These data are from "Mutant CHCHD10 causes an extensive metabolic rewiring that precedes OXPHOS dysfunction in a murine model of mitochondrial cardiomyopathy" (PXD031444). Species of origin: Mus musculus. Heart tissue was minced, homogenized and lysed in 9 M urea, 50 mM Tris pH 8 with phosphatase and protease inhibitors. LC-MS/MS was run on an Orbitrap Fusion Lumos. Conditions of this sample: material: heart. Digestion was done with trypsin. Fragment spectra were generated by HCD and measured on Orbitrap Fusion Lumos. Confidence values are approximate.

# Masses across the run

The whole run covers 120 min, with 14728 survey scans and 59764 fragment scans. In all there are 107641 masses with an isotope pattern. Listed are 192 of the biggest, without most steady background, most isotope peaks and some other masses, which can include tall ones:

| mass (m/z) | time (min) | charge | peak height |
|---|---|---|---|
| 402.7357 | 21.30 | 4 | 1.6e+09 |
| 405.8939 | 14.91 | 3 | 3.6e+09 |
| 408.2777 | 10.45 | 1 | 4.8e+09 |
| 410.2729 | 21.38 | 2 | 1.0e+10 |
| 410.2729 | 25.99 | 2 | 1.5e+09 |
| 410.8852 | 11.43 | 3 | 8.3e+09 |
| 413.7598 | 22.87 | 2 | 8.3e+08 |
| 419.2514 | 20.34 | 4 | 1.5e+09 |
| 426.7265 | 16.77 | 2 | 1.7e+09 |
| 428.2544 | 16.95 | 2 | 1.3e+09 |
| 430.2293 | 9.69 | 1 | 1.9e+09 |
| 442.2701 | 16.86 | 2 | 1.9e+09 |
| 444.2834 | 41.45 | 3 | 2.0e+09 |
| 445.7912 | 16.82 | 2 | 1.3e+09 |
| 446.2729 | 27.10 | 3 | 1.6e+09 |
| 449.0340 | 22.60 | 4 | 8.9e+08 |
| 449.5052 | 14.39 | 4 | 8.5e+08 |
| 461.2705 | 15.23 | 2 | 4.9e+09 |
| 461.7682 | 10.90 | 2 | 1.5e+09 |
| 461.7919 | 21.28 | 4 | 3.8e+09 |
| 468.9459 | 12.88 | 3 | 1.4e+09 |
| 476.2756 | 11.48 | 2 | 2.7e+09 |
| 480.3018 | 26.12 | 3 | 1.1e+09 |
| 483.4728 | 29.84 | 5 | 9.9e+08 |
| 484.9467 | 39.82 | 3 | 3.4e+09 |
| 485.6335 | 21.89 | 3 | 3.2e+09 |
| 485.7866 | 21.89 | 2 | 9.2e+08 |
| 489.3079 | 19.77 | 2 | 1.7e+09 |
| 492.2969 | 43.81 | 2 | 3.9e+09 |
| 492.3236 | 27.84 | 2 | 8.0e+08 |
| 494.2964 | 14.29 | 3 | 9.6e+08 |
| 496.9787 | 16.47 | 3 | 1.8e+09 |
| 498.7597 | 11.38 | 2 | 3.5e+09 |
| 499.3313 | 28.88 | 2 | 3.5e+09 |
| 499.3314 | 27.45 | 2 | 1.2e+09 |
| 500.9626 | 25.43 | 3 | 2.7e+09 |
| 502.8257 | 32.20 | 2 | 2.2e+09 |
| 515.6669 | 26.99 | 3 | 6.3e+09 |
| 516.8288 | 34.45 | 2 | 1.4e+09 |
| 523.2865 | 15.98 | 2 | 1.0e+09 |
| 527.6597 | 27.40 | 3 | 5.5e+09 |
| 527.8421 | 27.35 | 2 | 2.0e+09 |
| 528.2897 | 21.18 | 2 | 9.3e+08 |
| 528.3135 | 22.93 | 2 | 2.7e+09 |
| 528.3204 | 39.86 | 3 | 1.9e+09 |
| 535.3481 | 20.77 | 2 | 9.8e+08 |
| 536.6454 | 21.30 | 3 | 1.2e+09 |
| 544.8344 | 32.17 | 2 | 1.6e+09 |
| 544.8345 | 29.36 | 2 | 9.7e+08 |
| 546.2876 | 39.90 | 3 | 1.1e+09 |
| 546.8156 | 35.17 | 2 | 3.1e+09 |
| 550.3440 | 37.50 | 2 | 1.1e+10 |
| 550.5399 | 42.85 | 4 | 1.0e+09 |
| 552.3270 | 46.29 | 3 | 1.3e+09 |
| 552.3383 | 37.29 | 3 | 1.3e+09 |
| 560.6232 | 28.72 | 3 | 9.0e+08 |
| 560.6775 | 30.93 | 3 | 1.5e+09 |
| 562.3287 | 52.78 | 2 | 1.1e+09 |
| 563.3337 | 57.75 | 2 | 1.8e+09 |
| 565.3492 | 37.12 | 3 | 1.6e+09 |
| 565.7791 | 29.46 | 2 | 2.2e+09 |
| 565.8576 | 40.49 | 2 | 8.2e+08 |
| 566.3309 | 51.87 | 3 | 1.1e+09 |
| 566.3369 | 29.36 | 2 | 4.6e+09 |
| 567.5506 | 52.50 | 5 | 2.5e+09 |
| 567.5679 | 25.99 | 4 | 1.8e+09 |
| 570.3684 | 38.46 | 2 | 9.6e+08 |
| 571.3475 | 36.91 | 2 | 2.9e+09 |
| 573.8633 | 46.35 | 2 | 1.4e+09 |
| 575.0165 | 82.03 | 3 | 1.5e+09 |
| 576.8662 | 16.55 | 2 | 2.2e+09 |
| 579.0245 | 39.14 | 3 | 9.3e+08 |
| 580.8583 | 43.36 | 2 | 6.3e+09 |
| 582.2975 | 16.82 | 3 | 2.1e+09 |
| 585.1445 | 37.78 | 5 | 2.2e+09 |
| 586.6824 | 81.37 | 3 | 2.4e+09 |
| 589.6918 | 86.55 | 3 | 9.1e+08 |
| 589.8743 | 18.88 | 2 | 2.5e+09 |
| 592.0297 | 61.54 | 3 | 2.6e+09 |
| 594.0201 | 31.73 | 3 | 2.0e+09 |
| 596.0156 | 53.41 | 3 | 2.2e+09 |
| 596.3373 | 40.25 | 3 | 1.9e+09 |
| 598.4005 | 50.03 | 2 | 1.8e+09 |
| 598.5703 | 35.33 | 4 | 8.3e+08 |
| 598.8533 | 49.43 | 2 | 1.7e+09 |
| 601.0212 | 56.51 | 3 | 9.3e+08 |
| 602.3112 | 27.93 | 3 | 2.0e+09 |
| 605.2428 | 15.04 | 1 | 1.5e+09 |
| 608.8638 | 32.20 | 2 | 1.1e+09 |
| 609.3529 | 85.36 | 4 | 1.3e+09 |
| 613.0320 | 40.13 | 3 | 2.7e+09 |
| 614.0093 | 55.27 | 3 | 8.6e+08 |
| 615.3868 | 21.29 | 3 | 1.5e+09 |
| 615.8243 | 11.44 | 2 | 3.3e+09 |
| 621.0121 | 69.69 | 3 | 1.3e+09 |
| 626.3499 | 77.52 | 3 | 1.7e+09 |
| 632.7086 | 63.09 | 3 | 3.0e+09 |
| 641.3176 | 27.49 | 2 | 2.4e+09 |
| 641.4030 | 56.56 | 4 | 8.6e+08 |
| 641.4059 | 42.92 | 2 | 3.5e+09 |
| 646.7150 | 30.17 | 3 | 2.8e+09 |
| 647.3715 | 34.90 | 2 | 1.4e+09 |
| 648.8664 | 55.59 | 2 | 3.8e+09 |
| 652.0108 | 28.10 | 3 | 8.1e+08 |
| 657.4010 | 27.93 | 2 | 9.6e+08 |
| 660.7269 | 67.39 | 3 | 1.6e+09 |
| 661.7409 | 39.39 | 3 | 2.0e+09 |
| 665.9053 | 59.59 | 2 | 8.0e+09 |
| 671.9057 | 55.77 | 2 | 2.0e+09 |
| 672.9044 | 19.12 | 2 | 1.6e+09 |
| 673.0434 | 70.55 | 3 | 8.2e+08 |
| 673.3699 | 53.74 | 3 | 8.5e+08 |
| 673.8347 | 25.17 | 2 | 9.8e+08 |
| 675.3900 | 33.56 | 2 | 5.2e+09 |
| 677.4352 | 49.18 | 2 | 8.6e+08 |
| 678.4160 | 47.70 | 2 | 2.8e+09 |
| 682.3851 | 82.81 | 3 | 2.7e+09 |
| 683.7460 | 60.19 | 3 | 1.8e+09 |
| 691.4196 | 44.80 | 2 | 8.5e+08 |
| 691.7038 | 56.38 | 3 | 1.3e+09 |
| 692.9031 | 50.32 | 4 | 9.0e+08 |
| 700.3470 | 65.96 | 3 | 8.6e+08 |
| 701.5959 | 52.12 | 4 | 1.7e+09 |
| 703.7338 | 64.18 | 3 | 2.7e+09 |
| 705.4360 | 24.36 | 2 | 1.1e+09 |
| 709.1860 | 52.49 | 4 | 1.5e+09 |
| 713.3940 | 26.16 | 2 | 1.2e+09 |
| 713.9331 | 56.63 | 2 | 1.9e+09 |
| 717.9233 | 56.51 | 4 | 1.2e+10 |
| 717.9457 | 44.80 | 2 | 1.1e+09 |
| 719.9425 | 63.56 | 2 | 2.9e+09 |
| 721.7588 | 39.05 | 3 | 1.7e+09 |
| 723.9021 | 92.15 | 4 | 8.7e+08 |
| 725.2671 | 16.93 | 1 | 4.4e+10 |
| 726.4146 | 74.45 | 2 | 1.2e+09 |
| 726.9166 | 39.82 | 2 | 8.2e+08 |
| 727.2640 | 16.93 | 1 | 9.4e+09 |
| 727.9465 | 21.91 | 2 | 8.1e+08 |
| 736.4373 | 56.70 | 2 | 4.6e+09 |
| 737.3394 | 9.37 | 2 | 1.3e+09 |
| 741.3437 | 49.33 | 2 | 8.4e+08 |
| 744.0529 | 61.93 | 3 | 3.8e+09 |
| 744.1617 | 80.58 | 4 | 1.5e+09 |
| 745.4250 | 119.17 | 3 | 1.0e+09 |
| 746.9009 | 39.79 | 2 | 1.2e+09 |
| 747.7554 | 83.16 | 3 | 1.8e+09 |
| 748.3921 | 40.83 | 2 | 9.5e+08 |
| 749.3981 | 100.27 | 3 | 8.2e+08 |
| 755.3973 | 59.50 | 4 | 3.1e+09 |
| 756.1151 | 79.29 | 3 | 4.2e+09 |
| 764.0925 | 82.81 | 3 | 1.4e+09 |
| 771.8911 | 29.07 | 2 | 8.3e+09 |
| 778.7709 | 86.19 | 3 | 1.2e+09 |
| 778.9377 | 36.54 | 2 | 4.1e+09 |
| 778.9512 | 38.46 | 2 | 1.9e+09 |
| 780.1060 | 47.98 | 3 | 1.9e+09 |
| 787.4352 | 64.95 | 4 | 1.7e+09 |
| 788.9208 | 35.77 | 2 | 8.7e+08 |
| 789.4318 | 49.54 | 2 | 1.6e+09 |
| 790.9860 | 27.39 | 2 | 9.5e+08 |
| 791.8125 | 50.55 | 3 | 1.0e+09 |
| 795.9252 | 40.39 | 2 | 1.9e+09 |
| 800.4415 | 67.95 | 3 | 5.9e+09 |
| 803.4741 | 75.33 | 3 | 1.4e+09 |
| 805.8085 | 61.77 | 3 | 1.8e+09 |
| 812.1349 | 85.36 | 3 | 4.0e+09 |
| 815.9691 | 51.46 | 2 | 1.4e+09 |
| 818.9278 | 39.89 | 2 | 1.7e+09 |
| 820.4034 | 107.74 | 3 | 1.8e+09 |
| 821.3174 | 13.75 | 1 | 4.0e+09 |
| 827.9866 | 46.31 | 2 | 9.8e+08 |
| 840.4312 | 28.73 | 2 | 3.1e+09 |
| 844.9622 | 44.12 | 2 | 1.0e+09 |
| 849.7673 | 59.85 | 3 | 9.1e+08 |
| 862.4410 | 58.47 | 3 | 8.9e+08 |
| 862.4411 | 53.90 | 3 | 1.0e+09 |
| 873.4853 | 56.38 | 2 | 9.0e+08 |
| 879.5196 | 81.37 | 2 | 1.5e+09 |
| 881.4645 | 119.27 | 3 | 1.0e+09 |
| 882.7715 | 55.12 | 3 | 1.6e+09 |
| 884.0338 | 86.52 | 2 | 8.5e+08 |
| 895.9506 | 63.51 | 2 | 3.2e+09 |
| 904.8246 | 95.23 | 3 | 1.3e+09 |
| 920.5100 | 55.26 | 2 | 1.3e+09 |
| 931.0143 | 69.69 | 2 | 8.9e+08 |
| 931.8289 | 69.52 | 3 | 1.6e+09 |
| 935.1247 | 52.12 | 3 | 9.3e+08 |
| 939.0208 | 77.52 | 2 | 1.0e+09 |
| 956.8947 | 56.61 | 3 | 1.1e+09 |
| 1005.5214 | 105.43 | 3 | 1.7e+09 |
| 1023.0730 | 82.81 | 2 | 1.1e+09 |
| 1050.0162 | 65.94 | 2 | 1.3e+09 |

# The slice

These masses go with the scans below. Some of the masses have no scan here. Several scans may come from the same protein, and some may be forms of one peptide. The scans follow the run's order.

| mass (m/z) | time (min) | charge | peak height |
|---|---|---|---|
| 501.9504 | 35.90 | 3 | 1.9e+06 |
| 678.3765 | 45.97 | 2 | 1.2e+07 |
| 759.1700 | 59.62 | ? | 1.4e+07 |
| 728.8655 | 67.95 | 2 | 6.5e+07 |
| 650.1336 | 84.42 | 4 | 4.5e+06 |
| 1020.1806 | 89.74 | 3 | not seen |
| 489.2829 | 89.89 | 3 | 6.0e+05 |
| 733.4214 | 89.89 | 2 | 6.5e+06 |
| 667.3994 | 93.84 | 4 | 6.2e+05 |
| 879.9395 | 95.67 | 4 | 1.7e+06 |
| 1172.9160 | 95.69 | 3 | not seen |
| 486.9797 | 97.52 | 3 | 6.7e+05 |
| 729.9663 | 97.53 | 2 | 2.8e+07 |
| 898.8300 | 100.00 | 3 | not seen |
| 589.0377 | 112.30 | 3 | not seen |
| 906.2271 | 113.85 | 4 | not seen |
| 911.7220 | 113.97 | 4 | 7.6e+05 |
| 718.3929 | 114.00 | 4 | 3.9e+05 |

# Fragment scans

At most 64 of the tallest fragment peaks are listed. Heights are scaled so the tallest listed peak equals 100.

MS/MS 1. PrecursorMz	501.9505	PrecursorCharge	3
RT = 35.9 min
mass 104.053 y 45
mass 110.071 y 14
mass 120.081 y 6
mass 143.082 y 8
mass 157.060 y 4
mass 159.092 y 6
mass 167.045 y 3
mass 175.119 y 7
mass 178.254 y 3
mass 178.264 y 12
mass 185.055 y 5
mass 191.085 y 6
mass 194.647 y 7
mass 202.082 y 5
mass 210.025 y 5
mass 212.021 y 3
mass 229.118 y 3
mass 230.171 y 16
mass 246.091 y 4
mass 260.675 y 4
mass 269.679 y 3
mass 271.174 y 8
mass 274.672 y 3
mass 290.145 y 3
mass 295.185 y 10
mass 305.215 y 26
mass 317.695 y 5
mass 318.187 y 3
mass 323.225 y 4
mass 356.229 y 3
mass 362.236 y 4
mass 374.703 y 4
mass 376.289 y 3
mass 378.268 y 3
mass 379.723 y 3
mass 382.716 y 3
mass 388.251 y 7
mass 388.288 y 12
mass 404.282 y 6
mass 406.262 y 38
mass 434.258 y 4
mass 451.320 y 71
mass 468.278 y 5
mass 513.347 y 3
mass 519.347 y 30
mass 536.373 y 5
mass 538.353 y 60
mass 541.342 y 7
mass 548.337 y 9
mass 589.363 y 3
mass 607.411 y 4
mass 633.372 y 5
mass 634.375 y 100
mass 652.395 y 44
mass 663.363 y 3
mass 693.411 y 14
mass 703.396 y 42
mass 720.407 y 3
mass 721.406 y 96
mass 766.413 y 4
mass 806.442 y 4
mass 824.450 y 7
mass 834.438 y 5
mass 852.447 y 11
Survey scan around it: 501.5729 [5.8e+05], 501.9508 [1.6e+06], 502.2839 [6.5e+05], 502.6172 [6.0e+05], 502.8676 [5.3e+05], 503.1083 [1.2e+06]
Matches:
- [TMTpro]-TLDSMNSK[TMTpro] | 0.99
Protein: Glycogen [starch] synthase, muscle (Gys1, Q9Z1E4)
Assignments:
M immonium 104.053
int. NS 202.082
int. LD 229.118
int. MN 246.091
y2-H2O++ 260.675
y2++ 269.679
tag ion 305.215
y3-H2O++ 317.695
y3-NH3++ 318.187
a1+ 378.268
b1+ 406.262
y1+ 451.320
b2+ 519.347
y2+ 538.353
b3+ 634.375
y3+ 652.395
a4+ 693.411
b4-H2O+ 703.396
b4+ 721.406
y4-NH3+ 766.413
a5+ 824.450
b5-H2O+ 834.438
b5+ 852.447

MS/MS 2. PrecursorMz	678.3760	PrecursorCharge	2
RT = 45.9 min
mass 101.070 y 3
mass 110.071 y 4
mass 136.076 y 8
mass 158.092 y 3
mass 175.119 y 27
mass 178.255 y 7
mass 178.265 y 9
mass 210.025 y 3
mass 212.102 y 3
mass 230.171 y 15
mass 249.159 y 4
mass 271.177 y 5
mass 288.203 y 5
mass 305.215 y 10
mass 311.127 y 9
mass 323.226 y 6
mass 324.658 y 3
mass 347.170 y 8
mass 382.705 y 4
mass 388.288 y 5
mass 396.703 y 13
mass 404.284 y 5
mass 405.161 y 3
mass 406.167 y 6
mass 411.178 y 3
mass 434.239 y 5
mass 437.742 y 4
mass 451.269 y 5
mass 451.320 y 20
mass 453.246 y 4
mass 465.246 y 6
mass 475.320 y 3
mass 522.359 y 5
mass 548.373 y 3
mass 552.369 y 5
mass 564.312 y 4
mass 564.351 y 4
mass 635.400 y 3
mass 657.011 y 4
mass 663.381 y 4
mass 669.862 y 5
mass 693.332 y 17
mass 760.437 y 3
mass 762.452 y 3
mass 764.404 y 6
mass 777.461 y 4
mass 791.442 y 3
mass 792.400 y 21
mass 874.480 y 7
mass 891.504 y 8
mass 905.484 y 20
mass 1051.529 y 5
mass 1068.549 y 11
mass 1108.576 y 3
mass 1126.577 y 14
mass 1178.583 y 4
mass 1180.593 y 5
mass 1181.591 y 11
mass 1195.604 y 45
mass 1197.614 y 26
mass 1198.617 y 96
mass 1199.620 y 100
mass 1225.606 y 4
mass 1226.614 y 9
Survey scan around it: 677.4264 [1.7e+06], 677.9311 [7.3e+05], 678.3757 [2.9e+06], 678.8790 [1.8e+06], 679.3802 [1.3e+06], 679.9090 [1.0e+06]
Matches:
- [TMTpro]-C[Carbamidomethyl]NNVLYIR | 0.99
Protein: Small nuclear ribonucleoprotein F (Snrpf, P62307)
Assignments:
Y immonium 136.076
y1-NH3+ 158.092
y1+ 175.119
y2-NH3+ 271.177
y2+ 288.203
tag ion 305.215
y3-NH3+ 434.239
y7-NH3++ 437.742
y3+ 451.269
b1+ 465.246
y4+ 564.351
precursor-NH3++ 669.862
b3+ 693.332
y6-NH3+ 760.437
a4+ 764.404
y6+ 777.461
b4+ 792.400
y7-NH3+ 874.480
y7+ 891.504
b5+ 905.484
b6-NH3+ 1051.529
b6+ 1068.549

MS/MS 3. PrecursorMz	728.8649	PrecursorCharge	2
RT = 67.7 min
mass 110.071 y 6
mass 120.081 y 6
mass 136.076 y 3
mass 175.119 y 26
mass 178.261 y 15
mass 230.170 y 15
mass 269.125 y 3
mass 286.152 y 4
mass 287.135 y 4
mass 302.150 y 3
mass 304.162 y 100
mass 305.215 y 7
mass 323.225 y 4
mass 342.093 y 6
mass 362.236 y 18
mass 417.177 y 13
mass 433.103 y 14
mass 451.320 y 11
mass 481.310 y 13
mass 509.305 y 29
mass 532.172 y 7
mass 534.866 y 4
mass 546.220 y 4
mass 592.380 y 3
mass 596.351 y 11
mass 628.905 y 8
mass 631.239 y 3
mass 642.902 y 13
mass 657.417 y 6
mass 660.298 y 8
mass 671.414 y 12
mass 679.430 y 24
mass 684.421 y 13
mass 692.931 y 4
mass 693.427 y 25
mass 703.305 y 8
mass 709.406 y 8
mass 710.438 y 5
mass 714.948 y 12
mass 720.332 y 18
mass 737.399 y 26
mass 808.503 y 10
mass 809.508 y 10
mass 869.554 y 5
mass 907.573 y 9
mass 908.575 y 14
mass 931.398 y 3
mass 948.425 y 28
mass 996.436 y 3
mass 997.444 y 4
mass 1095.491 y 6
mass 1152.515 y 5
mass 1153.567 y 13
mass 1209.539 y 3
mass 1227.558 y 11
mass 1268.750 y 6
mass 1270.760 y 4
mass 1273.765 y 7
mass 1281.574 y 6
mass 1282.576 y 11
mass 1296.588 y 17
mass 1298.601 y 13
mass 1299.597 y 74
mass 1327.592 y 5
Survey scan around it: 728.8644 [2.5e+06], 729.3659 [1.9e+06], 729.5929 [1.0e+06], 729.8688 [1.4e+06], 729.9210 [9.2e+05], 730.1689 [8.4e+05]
Matches:
- [TMTpro]-GFPMPGFDER | 0.99
Protein: Serine hydroxymethyltransferase, mitochondrial (Shmt2, Q9CZN7)
Assignments:
F immonium 120.081
y1+ 175.119
y2-H2O+ 286.152
y2-NH3+ 287.135
int. PGF 302.150
y2+ 304.162
tag ion 305.215
b1+ 362.236
int. PGFD 417.177
a2+ 481.310
b2+ 509.305
int. PGFDE 546.220
y6-NH3+ 703.305
a4+ 709.406
y6+ 720.332
b4+ 737.399
y8-NH3+ 931.398
y8+ 948.425
y9+ 1095.491
b8+ 1153.567

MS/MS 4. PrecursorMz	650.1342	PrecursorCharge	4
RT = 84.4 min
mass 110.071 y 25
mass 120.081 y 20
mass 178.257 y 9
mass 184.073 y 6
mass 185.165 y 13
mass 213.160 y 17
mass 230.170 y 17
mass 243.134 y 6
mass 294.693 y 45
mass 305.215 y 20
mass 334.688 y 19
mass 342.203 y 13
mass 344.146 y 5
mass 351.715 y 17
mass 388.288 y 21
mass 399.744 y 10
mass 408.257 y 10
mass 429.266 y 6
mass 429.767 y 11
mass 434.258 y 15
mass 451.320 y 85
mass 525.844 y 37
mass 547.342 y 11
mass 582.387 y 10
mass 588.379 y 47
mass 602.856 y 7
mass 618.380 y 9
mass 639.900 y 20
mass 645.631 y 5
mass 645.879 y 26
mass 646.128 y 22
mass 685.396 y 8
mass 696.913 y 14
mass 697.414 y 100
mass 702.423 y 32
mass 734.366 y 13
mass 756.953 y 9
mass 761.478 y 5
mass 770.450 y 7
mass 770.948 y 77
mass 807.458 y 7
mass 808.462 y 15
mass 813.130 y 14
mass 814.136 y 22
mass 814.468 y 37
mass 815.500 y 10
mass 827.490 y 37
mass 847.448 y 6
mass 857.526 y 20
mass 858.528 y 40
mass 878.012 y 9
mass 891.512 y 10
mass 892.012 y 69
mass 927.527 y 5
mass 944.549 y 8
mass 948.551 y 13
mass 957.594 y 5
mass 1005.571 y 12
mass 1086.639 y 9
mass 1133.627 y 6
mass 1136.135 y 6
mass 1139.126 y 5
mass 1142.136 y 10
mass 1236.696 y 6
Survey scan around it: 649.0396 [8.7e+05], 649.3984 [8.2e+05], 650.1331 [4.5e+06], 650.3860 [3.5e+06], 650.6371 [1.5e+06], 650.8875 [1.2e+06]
Matches:
- [TMTpro]-EIAK[TMTpro]LDDFLELNHK[TMTpro] | 0.99
Protein: Ubiquitin-like domain-containing CTD phosphatase 1 (Ublcp1, Q8BGR9)
Assignments:
H immonium 110.071
F immonium 120.081
int. LE 243.134
y2++ 294.693
tag ion 305.215
int. LDD 344.146
y3++ 351.715
y4-NH3++ 399.744
y4++ 408.257
b1+ 434.258
y1+ 451.320
b4++ 525.844
b2+ 547.342
b5++ 582.387
y2+ 588.379
y7++ 602.856
b3+ 618.380
b6++ 639.900
precursor-H2O++++ 645.631
precursor-NH3++++ 645.879
precursor-NH3++++ 13C 646.128
y3-NH3+ 685.396
b7++ 697.414
y3+ 702.423
b8++ 770.948
y4+ 815.500
b9++ 827.490
b10++ 892.012
y5-NH3+ 927.527
y5+ 944.549
b11++ 948.551
b12++ 1005.571

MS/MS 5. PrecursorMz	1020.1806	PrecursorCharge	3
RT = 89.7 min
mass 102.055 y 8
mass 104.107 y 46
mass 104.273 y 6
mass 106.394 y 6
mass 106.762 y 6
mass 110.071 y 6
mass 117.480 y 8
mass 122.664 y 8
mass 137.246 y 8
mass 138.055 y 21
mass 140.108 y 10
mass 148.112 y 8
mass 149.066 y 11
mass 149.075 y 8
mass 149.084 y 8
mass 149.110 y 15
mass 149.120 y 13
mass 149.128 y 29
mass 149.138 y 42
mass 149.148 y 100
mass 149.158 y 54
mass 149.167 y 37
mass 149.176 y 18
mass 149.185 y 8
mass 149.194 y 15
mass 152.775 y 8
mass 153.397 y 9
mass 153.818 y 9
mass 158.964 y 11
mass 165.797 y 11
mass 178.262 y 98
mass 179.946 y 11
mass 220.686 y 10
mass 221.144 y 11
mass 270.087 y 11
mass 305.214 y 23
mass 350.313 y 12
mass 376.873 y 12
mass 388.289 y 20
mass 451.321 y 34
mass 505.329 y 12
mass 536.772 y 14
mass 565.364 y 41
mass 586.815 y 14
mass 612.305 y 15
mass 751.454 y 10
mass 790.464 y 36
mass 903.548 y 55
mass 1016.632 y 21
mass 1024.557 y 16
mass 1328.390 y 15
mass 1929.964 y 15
Matches:
- [TMTpro]-SIVEGIIEEEEEDEEGSESVNK[TMTpro] | 0.90
Protein: Protein phosphatase methylesterase 1 (Ppme1, Q8BVQ5)
Assignments:
E immonium 102.055
tag ion 305.214
y1+ 451.321
b2+ 505.329
y2+ 565.364
b5+ 790.464
b6+ 903.548
b7+ 1016.632
y7+ 1024.557

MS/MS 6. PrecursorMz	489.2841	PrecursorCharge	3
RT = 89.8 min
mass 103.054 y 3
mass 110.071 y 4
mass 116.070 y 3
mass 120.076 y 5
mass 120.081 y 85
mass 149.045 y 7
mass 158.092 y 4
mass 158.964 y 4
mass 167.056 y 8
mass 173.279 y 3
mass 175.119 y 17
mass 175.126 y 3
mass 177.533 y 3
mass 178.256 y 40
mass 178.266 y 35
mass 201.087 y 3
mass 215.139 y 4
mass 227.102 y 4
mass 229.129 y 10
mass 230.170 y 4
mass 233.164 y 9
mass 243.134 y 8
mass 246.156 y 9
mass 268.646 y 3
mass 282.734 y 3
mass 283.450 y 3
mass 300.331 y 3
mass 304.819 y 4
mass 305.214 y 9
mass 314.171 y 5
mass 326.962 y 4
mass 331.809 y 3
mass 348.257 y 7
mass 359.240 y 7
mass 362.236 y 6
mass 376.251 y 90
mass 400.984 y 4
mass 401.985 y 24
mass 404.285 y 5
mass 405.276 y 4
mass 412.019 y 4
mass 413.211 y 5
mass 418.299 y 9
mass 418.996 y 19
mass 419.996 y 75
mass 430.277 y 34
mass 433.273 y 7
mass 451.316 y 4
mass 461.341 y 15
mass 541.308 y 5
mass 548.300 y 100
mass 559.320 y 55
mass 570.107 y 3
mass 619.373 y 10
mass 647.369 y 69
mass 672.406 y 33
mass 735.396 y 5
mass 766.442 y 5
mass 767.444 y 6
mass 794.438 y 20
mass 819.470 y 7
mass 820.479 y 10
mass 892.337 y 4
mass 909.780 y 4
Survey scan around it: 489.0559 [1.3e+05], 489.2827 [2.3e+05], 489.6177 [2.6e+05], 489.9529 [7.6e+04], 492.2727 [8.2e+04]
Matches:
- [TMTpro]-GADVFLEALAR | 0.99
Protein: Glycogen [starch] synthase, muscle (Gys1, Q9Z1E4)
Assignments:
F immonium 120.081
y1-NH3+ 158.092
y1+ 175.119
int. EA 201.087
int. LE-CO 215.139
y2-NH3+ 229.129
int. LE 243.134
y2+ 246.156
tag ion 305.214
int. LEA 314.171
y3+ 359.240
b1+ 362.236
a2+ 405.276
y4+ 430.277
b2+ 433.273
y5-H2O+ 541.308
b3+ 548.300
y5+ 559.320
a4+ 619.373
b4+ 647.369
y6+ 672.406
a5+ 766.442
b5+ 794.438
y7+ 819.470

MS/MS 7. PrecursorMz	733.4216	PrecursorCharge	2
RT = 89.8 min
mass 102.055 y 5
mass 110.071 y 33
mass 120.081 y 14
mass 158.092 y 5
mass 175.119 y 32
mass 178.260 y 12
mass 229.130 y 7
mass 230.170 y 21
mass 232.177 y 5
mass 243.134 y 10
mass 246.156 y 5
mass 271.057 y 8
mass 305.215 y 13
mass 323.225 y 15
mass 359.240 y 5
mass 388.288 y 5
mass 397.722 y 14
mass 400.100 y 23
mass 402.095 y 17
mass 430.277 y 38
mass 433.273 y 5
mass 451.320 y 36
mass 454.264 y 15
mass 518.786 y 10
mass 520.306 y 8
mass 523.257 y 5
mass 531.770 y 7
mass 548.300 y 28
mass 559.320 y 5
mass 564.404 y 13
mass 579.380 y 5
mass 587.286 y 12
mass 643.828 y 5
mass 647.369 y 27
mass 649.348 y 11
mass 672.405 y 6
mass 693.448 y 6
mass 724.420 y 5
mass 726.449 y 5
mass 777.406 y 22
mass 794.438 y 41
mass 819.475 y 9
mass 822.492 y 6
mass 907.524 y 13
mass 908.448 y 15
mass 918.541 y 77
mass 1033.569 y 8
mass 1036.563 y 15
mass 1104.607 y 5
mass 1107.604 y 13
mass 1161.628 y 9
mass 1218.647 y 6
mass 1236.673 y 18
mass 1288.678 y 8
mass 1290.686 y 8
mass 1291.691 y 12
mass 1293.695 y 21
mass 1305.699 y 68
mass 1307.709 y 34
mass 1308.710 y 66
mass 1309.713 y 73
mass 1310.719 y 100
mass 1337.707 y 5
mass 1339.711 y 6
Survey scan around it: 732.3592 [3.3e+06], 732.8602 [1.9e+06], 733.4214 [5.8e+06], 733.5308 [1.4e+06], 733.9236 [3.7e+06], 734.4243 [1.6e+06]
The same neutral mass as scan 6, in a different charge state and at about the same time. Shared peaks include that scan's b5+, y1+, y2+, y3+, y4+, y5+, y6+ and y7+.
Matches:
- [TMTpro]-GADVFLEALAR | 0.99
Protein: Glycogen [starch] synthase, muscle (Gys1, Q9Z1E4)
Assignments:
E immonium 102.055
F immonium 120.081
y1-NH3+ 158.092
y1+ 175.119
y2-NH3+ 229.130
y2+ 246.156
tag ion 305.215
y3+ 359.240
y4+ 430.277
b2+ 433.273
a3+ 520.306
b3+ 548.300
y5+ 559.320
b4+ 647.369
y6+ 672.405
precursor-H2O++ 724.420
b5+ 794.438
y7+ 819.475
b6+ 907.524
y8+ 918.541
y9+ 1033.569
b7+ 1036.563
y10+ 1104.607
b8+ 1107.604

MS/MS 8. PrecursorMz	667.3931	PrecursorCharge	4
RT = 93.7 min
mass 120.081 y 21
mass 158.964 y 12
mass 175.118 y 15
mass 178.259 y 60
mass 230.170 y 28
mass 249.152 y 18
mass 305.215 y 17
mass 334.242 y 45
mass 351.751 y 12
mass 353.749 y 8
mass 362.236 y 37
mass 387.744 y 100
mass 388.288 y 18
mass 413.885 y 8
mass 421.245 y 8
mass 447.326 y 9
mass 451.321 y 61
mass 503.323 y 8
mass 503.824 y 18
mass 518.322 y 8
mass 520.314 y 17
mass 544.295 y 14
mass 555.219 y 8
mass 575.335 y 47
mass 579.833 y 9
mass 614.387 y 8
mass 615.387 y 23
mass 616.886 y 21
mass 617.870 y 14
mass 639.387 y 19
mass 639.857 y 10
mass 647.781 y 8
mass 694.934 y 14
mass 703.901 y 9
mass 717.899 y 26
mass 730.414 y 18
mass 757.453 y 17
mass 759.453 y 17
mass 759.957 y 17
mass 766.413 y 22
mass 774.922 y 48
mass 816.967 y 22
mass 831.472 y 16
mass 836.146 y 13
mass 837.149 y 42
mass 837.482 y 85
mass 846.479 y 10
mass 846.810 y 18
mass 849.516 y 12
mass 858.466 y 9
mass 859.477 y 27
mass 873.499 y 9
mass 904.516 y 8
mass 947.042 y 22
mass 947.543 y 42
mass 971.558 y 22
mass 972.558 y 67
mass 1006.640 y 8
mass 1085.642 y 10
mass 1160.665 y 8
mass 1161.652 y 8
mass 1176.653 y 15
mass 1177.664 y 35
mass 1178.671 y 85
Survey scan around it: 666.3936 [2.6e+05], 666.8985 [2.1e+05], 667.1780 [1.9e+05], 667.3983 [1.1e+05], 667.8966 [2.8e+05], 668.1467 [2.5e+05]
Matches:
- [TMTpro]-RVVDFIDEGVNIGLEVK[TMTpro]R | 0.99
Protein: Serine hydroxymethyltransferase, mitochondrial (Shmt2, Q9CZN7)
Assignments:
F immonium 120.081
y1+ 175.118
tag ion 305.215
y3++ 353.749
b4++ 387.744
y6++ 503.323
b7++ 575.335
y8++ 616.886
b8++ 639.857
y10++ 694.934
b10++ 717.899
b4-NH3+ 757.453
y11++ 759.453
y11++ 13C 759.957
b11-NH3++ 766.413
b11++ 774.922
y12++ 816.967
b12++ 831.472
b5-NH3+ 904.516
y14++ 947.042
y14++ 13C 947.543

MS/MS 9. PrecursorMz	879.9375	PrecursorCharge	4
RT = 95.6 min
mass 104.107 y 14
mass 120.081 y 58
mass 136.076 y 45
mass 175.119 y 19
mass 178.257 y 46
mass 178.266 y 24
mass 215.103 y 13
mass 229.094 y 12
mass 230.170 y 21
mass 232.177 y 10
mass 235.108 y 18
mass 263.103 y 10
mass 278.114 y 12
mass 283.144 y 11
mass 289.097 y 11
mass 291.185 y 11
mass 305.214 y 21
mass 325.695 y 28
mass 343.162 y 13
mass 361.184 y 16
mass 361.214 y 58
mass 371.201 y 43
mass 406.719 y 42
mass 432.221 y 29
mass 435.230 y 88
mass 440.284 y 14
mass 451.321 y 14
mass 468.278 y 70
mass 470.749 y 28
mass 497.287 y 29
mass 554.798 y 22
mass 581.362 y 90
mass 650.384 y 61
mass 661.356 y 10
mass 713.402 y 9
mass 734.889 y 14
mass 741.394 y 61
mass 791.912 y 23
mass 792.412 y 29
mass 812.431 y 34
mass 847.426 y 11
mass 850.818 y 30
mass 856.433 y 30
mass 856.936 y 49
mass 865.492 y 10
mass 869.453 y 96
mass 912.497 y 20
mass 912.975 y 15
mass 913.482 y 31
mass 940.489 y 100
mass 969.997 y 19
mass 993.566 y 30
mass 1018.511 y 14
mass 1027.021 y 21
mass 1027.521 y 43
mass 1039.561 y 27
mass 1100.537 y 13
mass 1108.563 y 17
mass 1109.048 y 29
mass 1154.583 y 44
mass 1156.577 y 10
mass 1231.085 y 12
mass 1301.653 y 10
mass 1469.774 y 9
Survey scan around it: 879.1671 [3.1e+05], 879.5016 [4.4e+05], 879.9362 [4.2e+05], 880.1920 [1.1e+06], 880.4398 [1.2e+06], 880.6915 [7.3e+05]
Matches:
- [TMTpro]-YLC[Carbamidomethyl]AGAVDFYNNLENFNVDK[TMTpro]EAGER | 0.99
Protein: Glycogen [starch] synthase, muscle (Gys1, Q9Z1E4)
Assignments:
F immonium 120.081
Y immonium 136.076
y1+ 175.119
int. VD 215.103
int. NN 229.094
int. DF-CO 235.108
int. DF 263.103
int. YN 278.114
int. C[Carbamidomethyl]AG 289.097
tag ion 305.214
int. GAVD 343.162
y3+ 361.184
y4+ 432.221
a1+ 440.284
b1+ 468.278
y6++ 497.287
y7++ 554.798
b2+ 581.362
y9++ 661.356
a3+ 713.402
y10++ 734.889
b3+ 741.394
y11++ 791.912
y11++ 13C 792.412
b4+ 812.431
y12-H2O++ 847.426
y12++ 856.433
y12++ 13C 856.936
b5+ 869.453
a6+ 912.497
y13++ 912.975
y13++ 13C 913.482
b6+ 940.489
y14++ 969.997
y6+ 993.566
y15-NH3++ 1018.511
y15++ 1027.021
y15++ 13C 1027.521
b7+ 1039.561
b8+ 1154.583
y18-NH3++ 1231.085
b9+ 1301.653

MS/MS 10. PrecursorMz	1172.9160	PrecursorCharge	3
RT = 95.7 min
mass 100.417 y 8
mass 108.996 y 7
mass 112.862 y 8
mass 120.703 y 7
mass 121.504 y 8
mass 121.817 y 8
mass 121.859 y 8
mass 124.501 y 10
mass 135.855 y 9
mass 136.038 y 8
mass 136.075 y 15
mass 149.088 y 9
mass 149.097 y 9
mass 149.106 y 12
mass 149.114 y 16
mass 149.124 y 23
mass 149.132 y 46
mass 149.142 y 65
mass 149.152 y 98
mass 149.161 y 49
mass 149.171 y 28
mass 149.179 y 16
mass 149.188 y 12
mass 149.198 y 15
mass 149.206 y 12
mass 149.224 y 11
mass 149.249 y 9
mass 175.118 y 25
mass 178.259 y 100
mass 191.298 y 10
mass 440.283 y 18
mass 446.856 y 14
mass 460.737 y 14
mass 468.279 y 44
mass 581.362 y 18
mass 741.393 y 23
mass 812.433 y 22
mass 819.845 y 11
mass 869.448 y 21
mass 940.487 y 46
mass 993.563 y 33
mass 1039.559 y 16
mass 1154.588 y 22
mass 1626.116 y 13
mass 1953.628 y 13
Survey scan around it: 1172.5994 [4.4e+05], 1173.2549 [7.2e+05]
The same neutral mass as scan 9, in a different charge state and at about the same time. The peaks in common include that scan's b3+, b4+, b5+, b6+, b7+, b8+, y1+ and y6+.
Matches:
- [TMTpro]-YLC[Carbamidomethyl]AGAVDFYNNLENFNVDK[TMTpro]EAGER | 0.90
Protein: Glycogen [starch] synthase, muscle (Gys1, Q9Z1E4)
Assignments:
Y immonium 136.075
y1+ 175.118
a1+ 440.283
b1+ 468.279
b2+ 581.362
b3+ 741.393
b4+ 812.433
b5+ 869.448
b6+ 940.487
y6+ 993.563
b7+ 1039.559
b8+ 1154.588

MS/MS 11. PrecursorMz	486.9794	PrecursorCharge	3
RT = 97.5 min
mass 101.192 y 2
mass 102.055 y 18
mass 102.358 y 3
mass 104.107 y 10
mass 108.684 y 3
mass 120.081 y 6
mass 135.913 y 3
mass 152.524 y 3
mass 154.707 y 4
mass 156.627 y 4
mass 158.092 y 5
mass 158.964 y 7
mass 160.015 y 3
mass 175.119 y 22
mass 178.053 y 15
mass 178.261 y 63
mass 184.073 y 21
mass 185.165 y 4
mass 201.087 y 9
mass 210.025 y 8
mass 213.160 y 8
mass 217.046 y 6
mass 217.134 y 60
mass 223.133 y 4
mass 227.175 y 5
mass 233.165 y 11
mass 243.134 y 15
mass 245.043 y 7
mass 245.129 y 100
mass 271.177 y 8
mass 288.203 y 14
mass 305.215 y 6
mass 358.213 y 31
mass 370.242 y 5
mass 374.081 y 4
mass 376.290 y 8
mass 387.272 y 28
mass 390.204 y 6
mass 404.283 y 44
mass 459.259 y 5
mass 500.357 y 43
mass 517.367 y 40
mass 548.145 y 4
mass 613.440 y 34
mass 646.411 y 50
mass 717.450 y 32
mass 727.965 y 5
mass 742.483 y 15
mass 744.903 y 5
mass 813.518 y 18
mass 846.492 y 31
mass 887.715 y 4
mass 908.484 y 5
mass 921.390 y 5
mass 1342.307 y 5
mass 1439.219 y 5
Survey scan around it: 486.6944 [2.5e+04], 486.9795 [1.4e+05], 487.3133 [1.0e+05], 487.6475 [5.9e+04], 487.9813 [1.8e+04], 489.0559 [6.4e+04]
Matches:
- [TMTpro]-VLEAELLVLR | 0.99
Protein: Neurofilament light polypeptide (Nefl, P08551)
Assignments:
E immonium 102.055
y1-NH3+ 158.092
y1+ 175.119
int. LV-CO 185.165
int. EA 201.087
int. LV 213.160
int. LL 227.175
int. LE 243.134
y2-NH3+ 271.177
y2+ 288.203
tag ion 305.215
y3-NH3+ 370.242
a1+ 376.290
y3+ 387.272
b1+ 404.283
y4+ 500.357
b2+ 517.367
y5+ 613.440
b3+ 646.411
b4+ 717.450
y6+ 742.483
y7+ 813.518
b5+ 846.492

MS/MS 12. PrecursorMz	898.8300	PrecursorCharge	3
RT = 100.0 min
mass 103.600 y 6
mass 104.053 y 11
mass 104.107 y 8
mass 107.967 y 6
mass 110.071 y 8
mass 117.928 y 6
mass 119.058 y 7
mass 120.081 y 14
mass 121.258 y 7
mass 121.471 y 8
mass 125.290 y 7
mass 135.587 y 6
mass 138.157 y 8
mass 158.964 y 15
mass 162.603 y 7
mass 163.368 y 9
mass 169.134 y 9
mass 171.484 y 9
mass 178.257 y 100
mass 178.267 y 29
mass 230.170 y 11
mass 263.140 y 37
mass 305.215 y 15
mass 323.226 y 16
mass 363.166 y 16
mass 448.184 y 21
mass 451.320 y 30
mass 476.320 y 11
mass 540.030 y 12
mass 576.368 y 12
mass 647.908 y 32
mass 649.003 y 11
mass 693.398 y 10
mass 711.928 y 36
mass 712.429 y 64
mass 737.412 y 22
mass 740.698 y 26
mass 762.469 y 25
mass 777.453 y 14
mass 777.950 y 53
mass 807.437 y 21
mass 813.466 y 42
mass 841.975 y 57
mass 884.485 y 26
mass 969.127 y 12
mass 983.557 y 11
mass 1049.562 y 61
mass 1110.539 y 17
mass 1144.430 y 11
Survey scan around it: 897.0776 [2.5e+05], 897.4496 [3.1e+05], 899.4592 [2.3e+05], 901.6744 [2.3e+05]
Matches: no confident match

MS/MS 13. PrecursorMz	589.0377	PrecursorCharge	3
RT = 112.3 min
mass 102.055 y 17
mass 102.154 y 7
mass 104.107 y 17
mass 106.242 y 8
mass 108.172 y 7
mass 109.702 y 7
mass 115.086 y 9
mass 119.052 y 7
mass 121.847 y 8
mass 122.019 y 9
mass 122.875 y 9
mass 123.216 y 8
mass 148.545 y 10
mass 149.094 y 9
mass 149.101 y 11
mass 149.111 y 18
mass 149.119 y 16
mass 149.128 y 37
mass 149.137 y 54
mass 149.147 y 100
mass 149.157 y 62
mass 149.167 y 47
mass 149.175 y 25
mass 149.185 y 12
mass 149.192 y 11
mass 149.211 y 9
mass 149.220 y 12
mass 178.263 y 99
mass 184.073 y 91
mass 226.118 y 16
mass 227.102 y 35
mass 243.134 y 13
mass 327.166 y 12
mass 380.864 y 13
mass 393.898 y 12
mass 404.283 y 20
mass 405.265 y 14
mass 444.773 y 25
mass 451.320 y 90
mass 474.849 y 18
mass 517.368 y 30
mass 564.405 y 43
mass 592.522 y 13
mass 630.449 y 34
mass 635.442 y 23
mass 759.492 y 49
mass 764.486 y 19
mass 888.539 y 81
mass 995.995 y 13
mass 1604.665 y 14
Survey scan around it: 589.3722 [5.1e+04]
Matches:
- [TMTpro]-VLLEELEALK[TMTpro] | 0.99
Protein: A-kinase anchor protein 9 (Akap9, Q70FJ1)
Assignments:
E immonium 102.055
b1+ 404.283
y1+ 451.320
b2+ 517.368
y2+ 564.405
b3+ 630.449
y3+ 635.442
b4+ 759.492
y4+ 764.486
b5+ 888.539

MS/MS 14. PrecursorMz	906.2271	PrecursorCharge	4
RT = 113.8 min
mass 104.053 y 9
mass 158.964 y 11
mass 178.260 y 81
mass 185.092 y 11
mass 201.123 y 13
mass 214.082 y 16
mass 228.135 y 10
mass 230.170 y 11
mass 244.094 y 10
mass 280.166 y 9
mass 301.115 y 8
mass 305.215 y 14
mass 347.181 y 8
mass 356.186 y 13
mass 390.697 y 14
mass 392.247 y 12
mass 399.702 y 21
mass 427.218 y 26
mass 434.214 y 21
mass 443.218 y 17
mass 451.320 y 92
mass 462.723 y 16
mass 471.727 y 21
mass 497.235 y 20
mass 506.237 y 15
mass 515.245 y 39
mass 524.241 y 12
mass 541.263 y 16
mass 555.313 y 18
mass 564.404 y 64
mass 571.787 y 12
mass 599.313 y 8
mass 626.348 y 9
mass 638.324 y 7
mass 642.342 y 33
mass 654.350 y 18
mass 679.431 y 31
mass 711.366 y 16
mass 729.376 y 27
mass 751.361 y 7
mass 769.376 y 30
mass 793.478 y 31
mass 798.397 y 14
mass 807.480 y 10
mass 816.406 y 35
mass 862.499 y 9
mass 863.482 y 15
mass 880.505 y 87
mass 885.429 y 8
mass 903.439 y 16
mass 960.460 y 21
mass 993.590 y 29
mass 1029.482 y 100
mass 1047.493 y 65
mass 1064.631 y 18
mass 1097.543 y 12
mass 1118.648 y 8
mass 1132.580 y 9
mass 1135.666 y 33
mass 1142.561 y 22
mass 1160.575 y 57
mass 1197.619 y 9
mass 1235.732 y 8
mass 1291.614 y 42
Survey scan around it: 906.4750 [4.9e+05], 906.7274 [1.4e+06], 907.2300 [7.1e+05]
Matches:
- [TMTpro]-SYSSSSGSLMPSLENLDLSQVAAISNDLK[TMTpro] | 0.99
Protein: Neurofilament light polypeptide (Nefl, P08551)
Assignments:
M immonium 104.053
int. PS 185.092
int. SL 201.123
int. NL 228.135
int. EN 244.094
tag ion 305.215
b1+ 392.247
int. PSLE 427.218
y1+ 451.320
int. PSLEN 541.263
b2+ 555.313
y2+ 564.404
b3+ 642.342
int. PSLENL 654.350
y3+ 679.431
b4-H2O+ 711.366
b4+ 729.376
y4+ 793.478
b5-H2O+ 798.397
b5+ 816.406
y5-H2O+ 862.499
y5-NH3+ 863.482
y5+ 880.505
b6-H2O+ 885.429
b6+ 903.439
b7+ 960.460
y6+ 993.590
b8-H2O+ 1029.482
b8+ 1047.493
y7+ 1064.631
y8-NH3+ 1118.648
a9+ 1132.580
y8+ 1135.666
b9-H2O+ 1142.561
b9+ 1160.575
b10+ 1291.614

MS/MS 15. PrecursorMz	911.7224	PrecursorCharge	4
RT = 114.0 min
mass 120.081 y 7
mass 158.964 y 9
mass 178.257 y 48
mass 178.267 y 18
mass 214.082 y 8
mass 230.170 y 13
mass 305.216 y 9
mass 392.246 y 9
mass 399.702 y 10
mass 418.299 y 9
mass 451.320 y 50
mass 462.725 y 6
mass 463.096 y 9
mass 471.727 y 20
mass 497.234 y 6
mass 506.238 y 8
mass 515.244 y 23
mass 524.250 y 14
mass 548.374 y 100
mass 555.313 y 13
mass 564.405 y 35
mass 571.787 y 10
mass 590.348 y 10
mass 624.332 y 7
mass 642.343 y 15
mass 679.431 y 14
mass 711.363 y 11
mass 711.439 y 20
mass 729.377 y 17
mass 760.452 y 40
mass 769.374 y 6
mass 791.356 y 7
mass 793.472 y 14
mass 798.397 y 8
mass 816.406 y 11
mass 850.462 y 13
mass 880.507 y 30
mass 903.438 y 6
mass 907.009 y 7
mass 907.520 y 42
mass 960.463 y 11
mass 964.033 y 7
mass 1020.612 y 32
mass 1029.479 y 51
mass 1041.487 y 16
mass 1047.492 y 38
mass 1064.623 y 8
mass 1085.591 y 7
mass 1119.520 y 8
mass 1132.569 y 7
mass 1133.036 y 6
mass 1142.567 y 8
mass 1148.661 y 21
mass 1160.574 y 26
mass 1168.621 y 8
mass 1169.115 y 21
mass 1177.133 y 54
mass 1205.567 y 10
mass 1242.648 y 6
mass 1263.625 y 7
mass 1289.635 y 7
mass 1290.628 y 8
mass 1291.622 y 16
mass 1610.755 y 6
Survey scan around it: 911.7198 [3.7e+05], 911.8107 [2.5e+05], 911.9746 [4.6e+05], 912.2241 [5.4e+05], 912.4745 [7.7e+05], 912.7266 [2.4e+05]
Compared with scan 14, the neutral mass is about 21.98 Da heavier. Shared peaks include that scan's b9+, b10+, y1+, y2+, y3+, y4+, y5+ and y7+.
Matches:
- [TMTpro]-SYSSSSGSLMPSLENLDLSQVAAISNDLK[TMTpro], carrying a sodium ion in place of a proton (+21.982 Da) at an undetermined site | 0.90
Protein: Neurofilament light polypeptide (Nefl, P08551)
Assignments:
tag ion 305.216
b1+ 392.246
y1+ 451.320
b2+ 555.313
y2+ 564.405
b3-H2O+ 624.332
b3+ 642.343
y3+ 679.431
b4-H2O+ 711.363
b4+ 729.377
y4+ 793.472
b5-H2O+ 798.397
b5+ 816.406
y13++ 850.462
y5+ 880.507
b6+ 903.438
y14++ 907.009
b7+ 960.463
y15++ 964.033
b8-H2O+ 1029.479
b8+ 1047.492
y7+ 1064.623
b9-H2O+ 1142.567
b9+ 1160.574
y19-NH3++ 1168.621
y19-NH3++ 13C 1169.115
y19++ 1177.133
y20++ 1242.648
a10+ 1263.625
b10+ 1291.622

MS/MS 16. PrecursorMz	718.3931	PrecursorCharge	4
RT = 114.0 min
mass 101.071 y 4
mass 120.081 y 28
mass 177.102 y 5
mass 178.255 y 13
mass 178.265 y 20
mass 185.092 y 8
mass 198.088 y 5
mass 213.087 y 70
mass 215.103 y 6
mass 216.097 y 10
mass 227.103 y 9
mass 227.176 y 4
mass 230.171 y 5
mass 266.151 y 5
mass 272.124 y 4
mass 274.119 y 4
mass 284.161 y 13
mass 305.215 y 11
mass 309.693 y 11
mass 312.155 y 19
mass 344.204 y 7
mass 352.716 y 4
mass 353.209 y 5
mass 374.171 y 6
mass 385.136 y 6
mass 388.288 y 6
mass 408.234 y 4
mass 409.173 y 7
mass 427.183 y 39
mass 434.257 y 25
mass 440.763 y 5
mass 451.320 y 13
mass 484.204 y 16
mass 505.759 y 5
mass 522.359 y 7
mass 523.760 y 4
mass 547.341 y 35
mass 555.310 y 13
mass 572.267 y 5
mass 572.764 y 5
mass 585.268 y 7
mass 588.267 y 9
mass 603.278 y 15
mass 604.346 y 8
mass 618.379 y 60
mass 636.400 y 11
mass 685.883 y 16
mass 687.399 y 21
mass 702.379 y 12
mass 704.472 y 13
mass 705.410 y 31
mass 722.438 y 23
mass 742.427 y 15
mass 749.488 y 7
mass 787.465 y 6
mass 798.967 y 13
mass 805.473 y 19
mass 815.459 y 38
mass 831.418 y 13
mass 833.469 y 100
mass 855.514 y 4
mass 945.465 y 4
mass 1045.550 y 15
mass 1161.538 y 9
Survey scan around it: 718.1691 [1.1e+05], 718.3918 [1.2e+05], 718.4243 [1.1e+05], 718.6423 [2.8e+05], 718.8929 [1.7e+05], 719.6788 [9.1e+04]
Matches:
- [TMTpro]-SYFENTDILIYVIDSADRK[TMTpro] | 0.99
Protein: ADP-ribosylation factor-like protein 3 (Arl3, Q9WUL7)
Assignments:
F immonium 120.081
tag ion 305.215
y5++ 440.763
y1+ 451.320
b2+ 555.310
y8++ 604.346
y9++ 685.883
b3+ 702.379
y10++ 742.427
y11++ 798.967
b4+ 831.418
y12++ 855.514
b5+ 945.465
b7+ 1161.538

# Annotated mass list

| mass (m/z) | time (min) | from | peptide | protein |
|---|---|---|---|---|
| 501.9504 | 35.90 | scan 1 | [TMTpro]-TLDSMNSK[TMTpro] | Gys1 |
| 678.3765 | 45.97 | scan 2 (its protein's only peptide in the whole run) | [TMTpro]-C[Carbamidomethyl]NNVLYIR | Snrpf (rests on one peptide) |
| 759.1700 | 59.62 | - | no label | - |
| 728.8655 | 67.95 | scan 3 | [TMTpro]-GFPMPGFDER | Shmt2 |
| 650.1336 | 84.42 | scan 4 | [TMTpro]-EIAK[TMTpro]LDDFLELNHK[TMTpro] | Ublcp1 |
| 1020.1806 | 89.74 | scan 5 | [TMTpro]-SIVEGIIEEEEEDEEGSESVNK[TMTpro] | Ppme1 |
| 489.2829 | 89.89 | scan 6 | [TMTpro]-GADVFLEALAR | Gys1 |
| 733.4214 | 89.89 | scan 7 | [TMTpro]-GADVFLEALAR | Gys1 |
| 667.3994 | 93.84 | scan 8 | [TMTpro]-RVVDFIDEGVNIGLEVK[TMTpro]R | Shmt2 |
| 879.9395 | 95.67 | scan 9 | [TMTpro]-YLC[Carbamidomethyl]AGAVDFYNNLENFNVDK[TMTpro]EAGER | Gys1 |
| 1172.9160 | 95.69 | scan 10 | [TMTpro]-YLC[Carbamidomethyl]AGAVDFYNNLENFNVDK[TMTpro]EAGER | Gys1 |
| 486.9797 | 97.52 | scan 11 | [TMTpro]-VLEAELLVLR | Nefl |
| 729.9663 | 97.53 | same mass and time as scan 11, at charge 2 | [TMTpro]-VLEAELLVLR | Nefl |
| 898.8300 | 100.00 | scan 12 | no label | - |
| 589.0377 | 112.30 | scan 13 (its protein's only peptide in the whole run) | [TMTpro]-VLLEELEALK[TMTpro] | Akap9 (rests on one peptide) |
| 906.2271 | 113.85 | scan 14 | [TMTpro]-SYSSSSGSLMPSLENLDLSQVAAISNDLK[TMTpro] | Nefl |
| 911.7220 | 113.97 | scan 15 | [TMTpro]-SYSSSSGSLMPSLENLDLSQVAAISNDLK[TMTpro], carrying a sodium ion in place of a proton (+21.982 Da) at an undetermined site | Nefl |
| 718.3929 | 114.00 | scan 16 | [TMTpro]-SYFENTDILIYVIDSADRK[TMTpro] | Arl3 |

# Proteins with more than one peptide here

- Scans 1, 6, 7, 9 and 10: 3 peptides of Glycogen [starch] synthase, muscle (Gys1, Q9Z1E4). These scans cover residues 90-97, 212-236 and 338-348 of its 738 residues.
- Scans 3 and 8: 2 peptides of Serine hydroxymethyltransferase, mitochondrial (Shmt2, Q9CZN7). These scans cover residues 443-460 and 495-504 of its 504 residues.
- Scans 11, 14 and 15: 2 peptides of Neurofilament light polypeptide (Nefl, P08551). These scans cover residues 56-84 and 117-126 of its 543 residues.